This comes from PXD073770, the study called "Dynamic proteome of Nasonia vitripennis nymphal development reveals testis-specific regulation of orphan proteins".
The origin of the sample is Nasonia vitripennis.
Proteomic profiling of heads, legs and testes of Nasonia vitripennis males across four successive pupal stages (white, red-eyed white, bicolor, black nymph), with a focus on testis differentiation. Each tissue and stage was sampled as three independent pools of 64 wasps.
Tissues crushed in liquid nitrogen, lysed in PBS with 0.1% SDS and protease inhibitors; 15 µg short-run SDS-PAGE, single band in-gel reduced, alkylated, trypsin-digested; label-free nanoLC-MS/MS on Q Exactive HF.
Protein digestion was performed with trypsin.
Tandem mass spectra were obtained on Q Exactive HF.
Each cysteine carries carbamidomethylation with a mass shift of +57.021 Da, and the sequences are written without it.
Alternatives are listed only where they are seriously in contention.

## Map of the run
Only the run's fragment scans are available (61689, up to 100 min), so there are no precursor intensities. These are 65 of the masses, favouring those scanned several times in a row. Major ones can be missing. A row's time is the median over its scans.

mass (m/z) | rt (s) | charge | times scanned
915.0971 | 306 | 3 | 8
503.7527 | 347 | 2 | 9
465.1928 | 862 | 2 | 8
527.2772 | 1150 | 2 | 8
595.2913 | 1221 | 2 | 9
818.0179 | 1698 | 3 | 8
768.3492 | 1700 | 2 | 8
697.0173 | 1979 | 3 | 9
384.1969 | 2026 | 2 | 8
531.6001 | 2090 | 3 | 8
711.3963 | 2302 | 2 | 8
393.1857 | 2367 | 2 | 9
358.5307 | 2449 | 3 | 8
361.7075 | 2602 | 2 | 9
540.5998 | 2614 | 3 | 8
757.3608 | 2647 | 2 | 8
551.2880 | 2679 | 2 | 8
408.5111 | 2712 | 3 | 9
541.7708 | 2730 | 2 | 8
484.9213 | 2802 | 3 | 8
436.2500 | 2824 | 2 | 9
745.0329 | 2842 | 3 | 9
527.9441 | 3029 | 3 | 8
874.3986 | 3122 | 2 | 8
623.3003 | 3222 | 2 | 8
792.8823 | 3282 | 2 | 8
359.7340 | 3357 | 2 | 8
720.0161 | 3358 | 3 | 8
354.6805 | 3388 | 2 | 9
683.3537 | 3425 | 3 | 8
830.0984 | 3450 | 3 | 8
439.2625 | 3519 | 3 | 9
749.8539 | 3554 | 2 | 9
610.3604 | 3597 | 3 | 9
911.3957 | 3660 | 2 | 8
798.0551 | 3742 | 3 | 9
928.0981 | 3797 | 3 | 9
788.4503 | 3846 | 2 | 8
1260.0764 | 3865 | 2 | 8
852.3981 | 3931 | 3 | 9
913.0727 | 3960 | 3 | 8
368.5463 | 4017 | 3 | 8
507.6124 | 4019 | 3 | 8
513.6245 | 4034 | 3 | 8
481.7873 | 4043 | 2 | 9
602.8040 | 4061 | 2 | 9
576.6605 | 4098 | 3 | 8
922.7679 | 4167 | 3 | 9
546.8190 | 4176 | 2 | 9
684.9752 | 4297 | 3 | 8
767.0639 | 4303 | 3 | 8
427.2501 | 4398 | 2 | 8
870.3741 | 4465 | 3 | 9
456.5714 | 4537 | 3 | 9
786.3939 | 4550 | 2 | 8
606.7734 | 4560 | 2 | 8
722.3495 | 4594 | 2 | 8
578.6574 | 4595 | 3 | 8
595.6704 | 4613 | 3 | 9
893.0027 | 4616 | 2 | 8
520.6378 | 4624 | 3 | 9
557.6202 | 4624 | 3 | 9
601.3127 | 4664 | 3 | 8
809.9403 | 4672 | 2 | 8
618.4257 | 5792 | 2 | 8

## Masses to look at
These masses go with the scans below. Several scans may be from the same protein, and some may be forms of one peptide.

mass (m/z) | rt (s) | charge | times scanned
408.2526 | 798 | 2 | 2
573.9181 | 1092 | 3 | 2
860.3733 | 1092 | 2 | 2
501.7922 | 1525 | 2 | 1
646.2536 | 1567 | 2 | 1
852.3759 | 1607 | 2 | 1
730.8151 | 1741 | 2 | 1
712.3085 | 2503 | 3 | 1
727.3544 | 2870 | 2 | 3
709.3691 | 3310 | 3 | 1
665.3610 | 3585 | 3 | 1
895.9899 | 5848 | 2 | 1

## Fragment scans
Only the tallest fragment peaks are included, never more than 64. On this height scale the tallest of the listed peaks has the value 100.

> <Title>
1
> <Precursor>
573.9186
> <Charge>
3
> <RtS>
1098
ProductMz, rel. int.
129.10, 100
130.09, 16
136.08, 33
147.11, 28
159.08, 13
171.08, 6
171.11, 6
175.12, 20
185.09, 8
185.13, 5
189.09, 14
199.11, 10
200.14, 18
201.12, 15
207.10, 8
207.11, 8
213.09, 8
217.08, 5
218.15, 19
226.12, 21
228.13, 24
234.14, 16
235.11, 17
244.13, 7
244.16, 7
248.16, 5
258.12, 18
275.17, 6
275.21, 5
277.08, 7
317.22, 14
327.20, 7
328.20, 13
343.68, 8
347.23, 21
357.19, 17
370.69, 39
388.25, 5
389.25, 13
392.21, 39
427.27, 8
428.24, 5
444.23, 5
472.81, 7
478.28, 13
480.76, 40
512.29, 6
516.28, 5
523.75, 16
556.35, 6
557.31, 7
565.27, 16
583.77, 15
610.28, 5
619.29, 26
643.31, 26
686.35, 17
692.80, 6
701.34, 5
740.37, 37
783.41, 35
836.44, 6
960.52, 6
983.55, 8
Best candidate: DKGKYSEESAAAM[Oxidation]ETS 90%
Marked peaks: {"207.10": "y(2)+", "244.13": "b(2)+", "583.77": "b(11)++", "619.29": "b(12)++", "692.80": "b(13)++", "189.09": "y(2)-H2O+", "226.12": "b(2)-H2O+", "610.28": "b(12)-H2O++", "136.08": "imm Y"}

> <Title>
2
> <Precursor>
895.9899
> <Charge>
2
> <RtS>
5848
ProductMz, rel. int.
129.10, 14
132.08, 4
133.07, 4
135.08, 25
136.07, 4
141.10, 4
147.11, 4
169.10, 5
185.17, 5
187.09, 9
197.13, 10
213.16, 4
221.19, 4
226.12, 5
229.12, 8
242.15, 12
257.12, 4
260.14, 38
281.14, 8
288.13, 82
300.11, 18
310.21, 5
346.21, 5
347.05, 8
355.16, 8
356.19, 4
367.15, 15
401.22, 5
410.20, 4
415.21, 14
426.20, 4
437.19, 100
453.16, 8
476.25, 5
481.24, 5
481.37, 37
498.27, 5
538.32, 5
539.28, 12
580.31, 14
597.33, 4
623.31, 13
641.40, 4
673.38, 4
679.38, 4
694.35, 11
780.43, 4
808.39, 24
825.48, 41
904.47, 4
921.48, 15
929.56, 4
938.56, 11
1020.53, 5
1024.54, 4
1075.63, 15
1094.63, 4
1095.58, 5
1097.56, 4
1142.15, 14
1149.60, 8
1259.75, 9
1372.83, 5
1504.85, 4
Best candidate: none found
Some peaks fit a peptide that may have been co-isolated: TWLPAGEALLQMIAIHLPSPVVAQK, 3+, precursor 895.17. Ions: y(1)+ 147.11, b(2)+ 288.13, y(3)+ 346.21, b(3)+ 401.22, y(6)+ 641.40, y(8)+ 825.48, y(9)+ 938.56, y(10)+ 1075.63, y(12)+ 1259.75, y(13)+ 1372.83

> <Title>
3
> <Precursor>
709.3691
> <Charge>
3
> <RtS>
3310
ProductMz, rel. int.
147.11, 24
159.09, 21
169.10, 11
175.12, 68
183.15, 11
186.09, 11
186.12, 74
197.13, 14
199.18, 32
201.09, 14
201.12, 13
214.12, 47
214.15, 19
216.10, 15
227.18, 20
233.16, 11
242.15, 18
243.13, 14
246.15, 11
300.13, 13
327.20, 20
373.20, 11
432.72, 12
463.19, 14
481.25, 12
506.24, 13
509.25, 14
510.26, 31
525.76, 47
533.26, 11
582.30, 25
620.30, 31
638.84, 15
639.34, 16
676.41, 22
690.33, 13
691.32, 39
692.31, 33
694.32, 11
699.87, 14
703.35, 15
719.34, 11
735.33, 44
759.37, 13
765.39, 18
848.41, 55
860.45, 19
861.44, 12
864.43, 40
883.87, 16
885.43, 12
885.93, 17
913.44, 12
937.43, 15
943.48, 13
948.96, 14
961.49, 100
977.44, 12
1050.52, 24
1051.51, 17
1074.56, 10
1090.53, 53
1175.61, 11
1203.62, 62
Best candidate: HRPLGSSEWILLDSGSAGGGK isolated at M+2 90%
Marked peaks: {"147.11": "y(1)+", "533.26": "y(7)+", "620.30": "y(8)+", "735.33": "y(9)+", "848.41": "y(10)+", "961.49": "y(11)+", "481.25": "y(11)++", "1074.56": "y(12)+", "864.43": "b(8)+", "432.72": "b(8)++", "1050.52": "b(9)+", "525.76": "b(9)++", "582.30": "b(10)++", "638.84": "b(11)++", "186.12": "y(2)-H2O+", "943.48": "y(11)-H2O+", "373.20": "b(3)-H2O+", "186.09": "internal AGG", "216.10": "internal GSA", "159.09": "imm W", "639.34": "b(11)++ isotope"}

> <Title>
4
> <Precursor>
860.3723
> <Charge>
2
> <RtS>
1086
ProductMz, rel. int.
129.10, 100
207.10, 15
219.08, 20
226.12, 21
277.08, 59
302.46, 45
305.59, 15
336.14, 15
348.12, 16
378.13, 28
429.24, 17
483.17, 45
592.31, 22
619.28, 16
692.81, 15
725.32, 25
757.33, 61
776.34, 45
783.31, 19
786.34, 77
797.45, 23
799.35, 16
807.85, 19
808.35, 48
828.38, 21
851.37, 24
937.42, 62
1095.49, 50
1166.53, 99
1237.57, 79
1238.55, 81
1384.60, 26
The same neutral mass as scan 1, in a different charge state and at about the same time. The peaks in common include that scan's b(12)++, b(13)++ and y(2)+.
Best candidate: DKGKYSEESAAAM[Oxidation]ETS 98%
Marked peaks: {"207.10": "y(2)+", "336.14": "y(3)+", "483.17": "y(4)+", "783.31": "y(8)+", "429.24": "b(4)+", "592.31": "b(5)+", "937.42": "b(8)+", "1095.49": "b(10)+", "1166.53": "b(11)+", "1237.57": "b(12)+", "619.28": "b(12)++", "1384.60": "b(13)+", "692.81": "b(13)++", "757.33": "b(14)++", "807.85": "b(15)++", "226.12": "b(2)-H2O+", "799.35": "b(15)-NH3++", "828.38": "precursor-CH4SO++", "851.37": "precursor-H2O++", "219.08": "internal AM[Oxidation]", "277.08": "internal M[Oxidation]E", "348.12": "internal AM[Oxidation]E", "378.13": "internal M[Oxidation]ET"}

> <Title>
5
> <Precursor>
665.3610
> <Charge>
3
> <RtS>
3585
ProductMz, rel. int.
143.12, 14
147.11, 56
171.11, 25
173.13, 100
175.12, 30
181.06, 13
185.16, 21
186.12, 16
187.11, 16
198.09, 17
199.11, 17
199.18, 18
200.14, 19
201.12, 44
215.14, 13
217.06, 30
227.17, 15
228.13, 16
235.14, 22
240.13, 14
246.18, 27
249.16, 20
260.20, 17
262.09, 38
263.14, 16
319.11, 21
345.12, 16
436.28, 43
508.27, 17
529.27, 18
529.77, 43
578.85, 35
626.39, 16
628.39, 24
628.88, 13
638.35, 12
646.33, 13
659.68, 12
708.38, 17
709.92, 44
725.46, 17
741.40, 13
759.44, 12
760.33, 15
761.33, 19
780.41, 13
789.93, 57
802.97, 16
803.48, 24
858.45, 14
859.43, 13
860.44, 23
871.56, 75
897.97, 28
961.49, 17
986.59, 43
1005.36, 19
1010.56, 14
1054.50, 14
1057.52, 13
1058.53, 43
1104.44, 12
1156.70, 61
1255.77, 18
Best candidate: M[Oxidation]NGASVYVGIDPSKTVIVK 99%
Marked peaks: {"147.11": "y(1)+", "246.18": "y(2)+", "871.56": "y(8)+", "436.28": "y(8)++", "986.59": "y(9)+", "1156.70": "y(11)+", "578.85": "y(11)++", "1255.77": "y(12)+", "709.92": "y(13)++", "759.44": "y(14)++", "802.97": "y(15)++", "262.09": "b(2)+", "319.11": "b(3)+", "198.09": "b(2)-CH4SO+", "659.68": "precursor-NH3+++", "626.39": "internal PSKTVI", "803.48": "y(15)++ isotope"}

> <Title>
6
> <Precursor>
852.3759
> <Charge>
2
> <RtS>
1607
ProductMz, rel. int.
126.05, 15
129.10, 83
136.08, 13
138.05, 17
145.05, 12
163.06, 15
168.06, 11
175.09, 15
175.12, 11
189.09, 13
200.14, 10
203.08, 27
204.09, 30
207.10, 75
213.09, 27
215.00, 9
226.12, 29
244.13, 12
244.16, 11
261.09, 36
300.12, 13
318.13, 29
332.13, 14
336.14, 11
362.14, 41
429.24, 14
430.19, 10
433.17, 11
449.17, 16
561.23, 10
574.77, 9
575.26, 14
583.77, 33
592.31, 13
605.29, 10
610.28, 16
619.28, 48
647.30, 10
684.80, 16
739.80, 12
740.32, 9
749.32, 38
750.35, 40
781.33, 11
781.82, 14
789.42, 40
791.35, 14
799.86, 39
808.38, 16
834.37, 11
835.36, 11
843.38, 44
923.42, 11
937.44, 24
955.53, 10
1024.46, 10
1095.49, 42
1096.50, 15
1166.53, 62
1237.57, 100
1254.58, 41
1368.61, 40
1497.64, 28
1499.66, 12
Relative to scan 4, the neutral mass is about 15.99 Da lighter. Shared peaks include that scan's b(5)+, b(8)+, b(10)+, b(11)+, b(12)+, b(12)++, y(2)+ and y(3)+. Shifted by that mass, divided by the ion's charge: scan 4's b(13)+ to 1368.61, b(13)++ to 684.80, b(14)++ to 749.32, b(15)++ to 799.86.
Best candidate: DKGKYSEESAAAMETS 99%
Marked peaks: {"207.10": "y(2)+", "336.14": "y(3)+", "244.13": "b(2)+", "429.24": "b(4)+", "592.31": "b(5)+", "808.38": "b(7)+", "937.44": "b(8)+", "1024.46": "b(9)+", "1095.49": "b(10)+", "1166.53": "b(11)+", "583.77": "b(11)++", "1237.57": "b(12)+", "619.28": "b(12)++", "1368.61": "b(13)+", "684.80": "b(13)++", "1497.64": "b(14)+", "749.32": "b(14)++", "799.86": "b(15)++", "189.09": "y(2)-H2O+", "318.13": "y(3)-H2O+", "449.17": "y(4)-H2O+", "226.12": "b(2)-H2O+", "791.35": "b(7)-NH3+", "574.77": "b(11)-H2O++", "575.26": "b(11)-NH3++", "610.28": "b(12)-H2O++", "740.32": "b(14)-H2O++", "843.38": "precursor-H2O++", "175.09": "internal AM-CO", "203.08": "internal AM", "261.09": "internal ME", "332.13": "internal AME", "362.14": "internal MET", "433.17": "internal AMET", "136.08": "imm Y"}

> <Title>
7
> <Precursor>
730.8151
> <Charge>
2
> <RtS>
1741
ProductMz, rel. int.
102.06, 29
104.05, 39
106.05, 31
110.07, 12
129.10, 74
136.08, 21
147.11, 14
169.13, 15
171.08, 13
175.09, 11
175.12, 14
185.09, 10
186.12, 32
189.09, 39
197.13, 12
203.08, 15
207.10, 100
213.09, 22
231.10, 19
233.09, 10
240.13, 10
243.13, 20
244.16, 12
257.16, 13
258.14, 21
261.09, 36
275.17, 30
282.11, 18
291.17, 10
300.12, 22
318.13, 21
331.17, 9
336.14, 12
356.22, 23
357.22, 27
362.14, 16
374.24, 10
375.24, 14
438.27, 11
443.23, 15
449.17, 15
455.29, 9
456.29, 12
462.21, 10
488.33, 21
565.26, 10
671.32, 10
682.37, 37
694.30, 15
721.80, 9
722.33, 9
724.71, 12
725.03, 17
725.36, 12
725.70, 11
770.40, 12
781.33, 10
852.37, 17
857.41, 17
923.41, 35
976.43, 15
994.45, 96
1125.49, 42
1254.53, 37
Relative to scan 6, this peptide measures about 243.12 Da lighter. Shared peaks include that scan's y(2)+ and y(3)+. Shifted by that mass: scan 6's b(4)+ to 186.12 (b(2)+ here), b(7)+ to 565.26 (b(5)+ here), b(9)+ to 781.33 (b(7)+ here), b(10)+ to 852.37 (b(8)+ here), b(11)+ to 923.41 (b(9)+ here).
Best candidate: GKYSEESAAAMETS 99%
Marked peaks: {"106.05": "y(1)+", "207.10": "y(2)+", "336.14": "y(3)+", "186.12": "b(2)+", "565.26": "b(5)+", "694.30": "b(6)+", "781.33": "b(7)+", "852.37": "b(8)+", "923.41": "b(9)+", "462.21": "b(9)++", "994.45": "b(10)+", "1125.49": "b(11)+", "1254.53": "b(12)+", "189.09": "y(2)-H2O+", "318.13": "y(3)-H2O+", "449.17": "y(4)-H2O+", "331.17": "b(3)-H2O+", "976.43": "b(10)-H2O+", "721.80": "precursor-H2O++", "175.09": "internal AM-CO", "203.08": "internal AM", "213.09": "internal ET-H2O", "231.10": "internal ET", "233.09": "internal ME-CO", "261.09": "internal ME", "362.14": "internal MET", "102.06": "imm E", "104.05": "imm M", "136.08": "imm Y"}

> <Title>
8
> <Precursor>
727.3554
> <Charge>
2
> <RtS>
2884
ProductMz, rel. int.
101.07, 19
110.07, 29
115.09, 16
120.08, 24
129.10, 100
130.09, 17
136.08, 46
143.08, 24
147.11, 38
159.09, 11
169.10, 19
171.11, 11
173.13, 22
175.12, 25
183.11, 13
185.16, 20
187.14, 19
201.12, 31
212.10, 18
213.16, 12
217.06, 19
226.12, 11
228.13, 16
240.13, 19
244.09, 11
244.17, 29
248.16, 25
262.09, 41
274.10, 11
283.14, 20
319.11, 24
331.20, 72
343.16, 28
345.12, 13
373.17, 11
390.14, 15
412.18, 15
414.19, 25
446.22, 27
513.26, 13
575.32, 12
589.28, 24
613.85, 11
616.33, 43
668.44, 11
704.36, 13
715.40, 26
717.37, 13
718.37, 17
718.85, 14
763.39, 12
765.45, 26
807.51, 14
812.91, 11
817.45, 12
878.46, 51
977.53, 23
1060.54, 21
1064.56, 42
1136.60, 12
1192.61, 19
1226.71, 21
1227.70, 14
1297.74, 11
Compared with scan 5, the neutral mass is about 540.36 Da lighter. The peaks in common include scan 5's b(2)+, b(3)+ and y(1)+. Shifted by that mass: scan 5's y(8)+ to 331.20 (y(3)+ here), y(9)+ to 446.22 (y(4)+ here), y(11)+ to 616.33 (y(6)+ here), y(12)+ to 715.40 (y(7)+ here).
Best candidate: M[Oxidation]NGASVYVGIDPSK 99%
Marked peaks: {"147.11": "y(1)+", "331.20": "y(3)+", "446.22": "y(4)+", "616.33": "y(6)+", "715.40": "y(7)+", "878.46": "y(8)+", "977.53": "y(9)+", "1064.56": "y(10)+", "1192.61": "y(12)+", "262.09": "b(2)+", "319.11": "b(3)+", "390.14": "b(4)+", "129.10": "y(1)-H2O+", "130.09": "y(1)-NH3+", "136.08": "imm Y"}

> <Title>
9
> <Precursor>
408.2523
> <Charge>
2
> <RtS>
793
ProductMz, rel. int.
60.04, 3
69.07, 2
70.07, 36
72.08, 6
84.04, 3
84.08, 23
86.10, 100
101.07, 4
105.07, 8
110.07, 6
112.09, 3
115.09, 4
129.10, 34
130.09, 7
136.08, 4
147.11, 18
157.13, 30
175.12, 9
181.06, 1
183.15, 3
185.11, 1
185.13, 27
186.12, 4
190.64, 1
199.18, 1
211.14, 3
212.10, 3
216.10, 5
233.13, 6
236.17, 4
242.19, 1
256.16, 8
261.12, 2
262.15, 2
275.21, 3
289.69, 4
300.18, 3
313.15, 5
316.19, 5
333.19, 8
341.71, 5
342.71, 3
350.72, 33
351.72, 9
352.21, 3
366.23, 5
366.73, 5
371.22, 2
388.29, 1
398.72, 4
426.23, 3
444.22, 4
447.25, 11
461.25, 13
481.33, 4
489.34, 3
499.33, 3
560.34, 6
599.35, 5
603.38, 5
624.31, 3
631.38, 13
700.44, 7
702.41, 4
Best candidate: LAALGKDK 98%
Marked peaks: {"147.11": "y(1)+", "447.25": "y(4)+", "560.34": "y(5)+", "631.38": "y(6)+", "316.19": "y(6)++", "702.41": "y(7)+", "185.13": "b(2)+", "256.16": "b(3)+", "129.10": "y(1)-H2O+", "130.09": "y(1)-NH3+", "157.13": "a(2)+", "186.12": "internal GK", "84.08": "imm K-NH3", "86.10": "imm L/I"}

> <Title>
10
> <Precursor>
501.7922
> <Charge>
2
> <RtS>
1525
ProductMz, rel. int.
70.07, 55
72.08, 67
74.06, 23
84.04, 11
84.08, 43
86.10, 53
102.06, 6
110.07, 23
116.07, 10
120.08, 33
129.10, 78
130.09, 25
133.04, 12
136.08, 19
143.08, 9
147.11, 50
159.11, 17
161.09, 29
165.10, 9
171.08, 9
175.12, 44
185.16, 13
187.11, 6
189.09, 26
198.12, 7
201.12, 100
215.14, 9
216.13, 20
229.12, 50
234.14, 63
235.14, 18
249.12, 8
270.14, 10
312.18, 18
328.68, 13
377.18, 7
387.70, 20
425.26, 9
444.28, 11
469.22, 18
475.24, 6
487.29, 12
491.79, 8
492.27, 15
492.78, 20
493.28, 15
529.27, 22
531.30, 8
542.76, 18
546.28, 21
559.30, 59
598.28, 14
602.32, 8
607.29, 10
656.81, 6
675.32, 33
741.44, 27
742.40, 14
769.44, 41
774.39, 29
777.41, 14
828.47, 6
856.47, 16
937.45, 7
Best candidate: RLMSAPLSK 99%
Marked peaks: {"147.11": "y(1)+", "234.14": "y(2)+", "444.28": "y(4)+", "559.30": "b(5)+", "328.68": "b(6)++", "769.44": "b(7)+", "856.47": "b(8)+", "129.10": "y(1)-H2O+", "130.09": "y(1)-NH3+", "216.13": "y(2)-H2O+", "531.30": "a(5)+", "741.44": "a(7)+", "828.47": "a(8)+", "492.78": "precursor-H2O++", "493.28": "precursor-NH3++", "70.07": "imm P", "84.08": "imm K-NH3", "86.10": "imm L/I"}
Likely interfering peptide: DIVEAHYR, 2+, precursor 501.75. Ions: y(1)+ 175.12, b(2)+ 229.12, y(3)+ 475.24, y(4)+ 546.28, y(5)+ 675.32, y(6)+ 774.39

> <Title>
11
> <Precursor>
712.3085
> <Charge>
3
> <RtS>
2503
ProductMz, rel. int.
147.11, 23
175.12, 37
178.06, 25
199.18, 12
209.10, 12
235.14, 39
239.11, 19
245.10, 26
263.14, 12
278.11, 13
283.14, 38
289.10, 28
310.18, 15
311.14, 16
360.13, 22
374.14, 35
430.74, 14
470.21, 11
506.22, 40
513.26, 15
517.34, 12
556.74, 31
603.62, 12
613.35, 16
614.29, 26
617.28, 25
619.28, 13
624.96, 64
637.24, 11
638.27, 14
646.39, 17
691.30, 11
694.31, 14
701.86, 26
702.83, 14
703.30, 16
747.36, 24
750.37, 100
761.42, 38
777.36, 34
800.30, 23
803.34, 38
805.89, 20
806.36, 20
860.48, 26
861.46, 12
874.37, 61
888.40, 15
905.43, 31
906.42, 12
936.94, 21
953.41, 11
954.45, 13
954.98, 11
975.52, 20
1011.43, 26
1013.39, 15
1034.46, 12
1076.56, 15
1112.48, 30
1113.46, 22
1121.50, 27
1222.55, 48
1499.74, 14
Best candidate: CQAYNYITSEQYTSNHR 90%
Marked peaks: {"175.12": "y(1)+", "513.26": "y(4)+", "614.29": "y(5)+", "777.36": "y(6)+", "905.43": "y(7)+", "1034.46": "y(8)+", "1121.50": "y(9)+", "1222.55": "y(10)+", "888.40": "y(14)++", "289.10": "b(2)+", "360.13": "b(3)+", "637.24": "b(5)+", "800.30": "b(6)+"}
Likely interfering peptide: VYPM[Oxidation]EPPNDTDVDETIKR, 3+, precursor 712.34. Ions: b(2)+ 263.14, y(4)+ 517.34, y(5)+ 646.39, y(6)+ 761.42, y(7)+ 860.48, y(8)+ 975.52, y(9)+ 1076.56, y(13)+ 1499.74

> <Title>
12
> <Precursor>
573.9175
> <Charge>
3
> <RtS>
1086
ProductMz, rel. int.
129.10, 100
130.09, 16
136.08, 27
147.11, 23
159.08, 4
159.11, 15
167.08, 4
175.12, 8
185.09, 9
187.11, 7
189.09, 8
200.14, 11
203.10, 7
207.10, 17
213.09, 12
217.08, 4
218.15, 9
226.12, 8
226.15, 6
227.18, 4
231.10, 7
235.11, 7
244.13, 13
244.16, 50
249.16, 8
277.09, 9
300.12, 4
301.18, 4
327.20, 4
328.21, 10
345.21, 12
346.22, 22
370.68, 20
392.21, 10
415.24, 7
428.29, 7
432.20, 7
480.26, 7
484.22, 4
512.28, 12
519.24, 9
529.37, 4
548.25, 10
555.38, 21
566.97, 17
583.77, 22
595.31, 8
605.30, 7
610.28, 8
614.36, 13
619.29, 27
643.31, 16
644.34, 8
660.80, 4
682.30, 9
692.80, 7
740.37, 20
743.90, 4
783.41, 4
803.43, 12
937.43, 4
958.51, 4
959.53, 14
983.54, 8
The same neutral mass as scan 4, at another charge and at about the same time. The peaks in common include that scan's b(8)+, b(12)++, b(13)++ and y(2)+.
Best candidate: DKGKYSEESAAAM[Oxidation]ETS 90%
Marked peaks: {"207.10": "y(2)+", "244.13": "b(2)+", "937.43": "b(8)+", "548.25": "b(10)++", "583.77": "b(11)++", "619.29": "b(12)++", "692.80": "b(13)++", "189.09": "y(2)-H2O+", "226.12": "b(2)-H2O+", "610.28": "b(12)-H2O++", "136.08": "imm Y"}

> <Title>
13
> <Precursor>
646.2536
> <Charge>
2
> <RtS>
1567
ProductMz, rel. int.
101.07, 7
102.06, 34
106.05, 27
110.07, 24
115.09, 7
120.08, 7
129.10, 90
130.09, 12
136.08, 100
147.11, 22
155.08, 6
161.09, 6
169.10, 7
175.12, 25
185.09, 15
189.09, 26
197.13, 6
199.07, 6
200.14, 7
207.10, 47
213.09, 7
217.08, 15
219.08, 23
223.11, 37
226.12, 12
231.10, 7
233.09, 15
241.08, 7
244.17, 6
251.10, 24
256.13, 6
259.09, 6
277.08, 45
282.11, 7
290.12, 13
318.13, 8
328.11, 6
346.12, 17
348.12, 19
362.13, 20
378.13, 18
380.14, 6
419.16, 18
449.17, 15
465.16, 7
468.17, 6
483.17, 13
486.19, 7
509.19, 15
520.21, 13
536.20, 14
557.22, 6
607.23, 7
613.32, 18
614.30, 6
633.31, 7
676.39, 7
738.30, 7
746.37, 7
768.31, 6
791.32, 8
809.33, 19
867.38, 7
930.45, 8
Compared with scan 4, the neutral mass is about 428.24 Da lighter. Recurring here: scan 4's y(2)+ and y(4)+. Moved by the same mass: scan 4's b(8)+ to 509.19 (b(4)+ here), b(11)+ to 738.30 (b(7)+ here), b(12)+ to 809.33 (b(8)+ here).
Best candidate: YSEESAAAM[Oxidation]ETS 99%
Marked peaks: {"106.05": "y(1)+", "207.10": "y(2)+", "483.17": "y(4)+", "251.10": "b(2)+", "380.14": "b(3)+", "509.19": "b(4)+", "738.30": "b(7)+", "809.33": "b(8)+", "189.09": "y(2)-H2O+", "318.13": "y(3)-H2O+", "465.16": "y(4)-H2O+", "536.20": "y(5)-H2O+", "607.23": "y(6)-H2O+", "233.09": "b(2)-H2O+", "362.13": "b(3)-H2O+", "791.32": "b(8)-H2O+", "223.11": "a(2)+", "290.12": "internal AAM[Oxidation]", "328.11": "internal SEE-H2O", "346.12": "internal SEE", "348.12": "internal AM[Oxidation]E", "378.13": "internal M[Oxidation]ET", "419.16": "internal AAM[Oxidation]E", "449.17": "internal AM[Oxidation]ET", "102.06": "imm E", "136.08": "imm Y"}

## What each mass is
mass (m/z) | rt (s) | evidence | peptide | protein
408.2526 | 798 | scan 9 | LAALGKDK | KOW domain-containing protein (A0A7M7G558)
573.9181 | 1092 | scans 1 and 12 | DKGKYSEESAAAM[Oxidation]ETS | KOW domain-containing protein (A0A7M7G558)
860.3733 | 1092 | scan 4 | DKGKYSEESAAAM[Oxidation]ETS | KOW domain-containing protein (A0A7M7G558)
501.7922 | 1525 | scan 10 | RLMSAPLSK | KOW domain-containing protein (A0A7M7G558)
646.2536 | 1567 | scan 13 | YSEESAAAM[Oxidation]ETS | KOW domain-containing protein (A0A7M7G558)
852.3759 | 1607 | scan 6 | DKGKYSEESAAAMETS | KOW domain-containing protein (A0A7M7G558)
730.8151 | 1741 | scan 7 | GKYSEESAAAMETS | KOW domain-containing protein (A0A7M7G558)
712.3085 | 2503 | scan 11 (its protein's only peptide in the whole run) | CQAYNYITSEQYTSNHR | Interference hedgehog (A0A7M7IQY2) (rests on one peptide)
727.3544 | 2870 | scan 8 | M[Oxidation]NGASVYVGIDPSK | KOW domain-containing protein (A0A7M7G558)
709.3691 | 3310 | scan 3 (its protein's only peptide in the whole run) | HRPLGSSEWILLDSGSAGGGK isolated at M+2 | Interference hedgehog (A0A7M7IQY2) (rests on one peptide)
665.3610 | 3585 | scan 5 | M[Oxidation]NGASVYVGIDPSKTVIVK | KOW domain-containing protein (A0A7M7G558)
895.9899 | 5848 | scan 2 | no label | -

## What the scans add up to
- Scans 1, 4, 5, 6, 7, 8, 9, 10, 12 and 13: 7 peptides of KOW domain-containing protein (100119535, A0A7M7G558). These scans cover residues 28-36, 90-108 and 127-148 of its 148 residues.
- Scans 3 and 11: 2 peptides of Interference hedgehog (100117919, A0A7M7IQY2). These scans cover residues 66-86 and 195-211 of its 831 residues.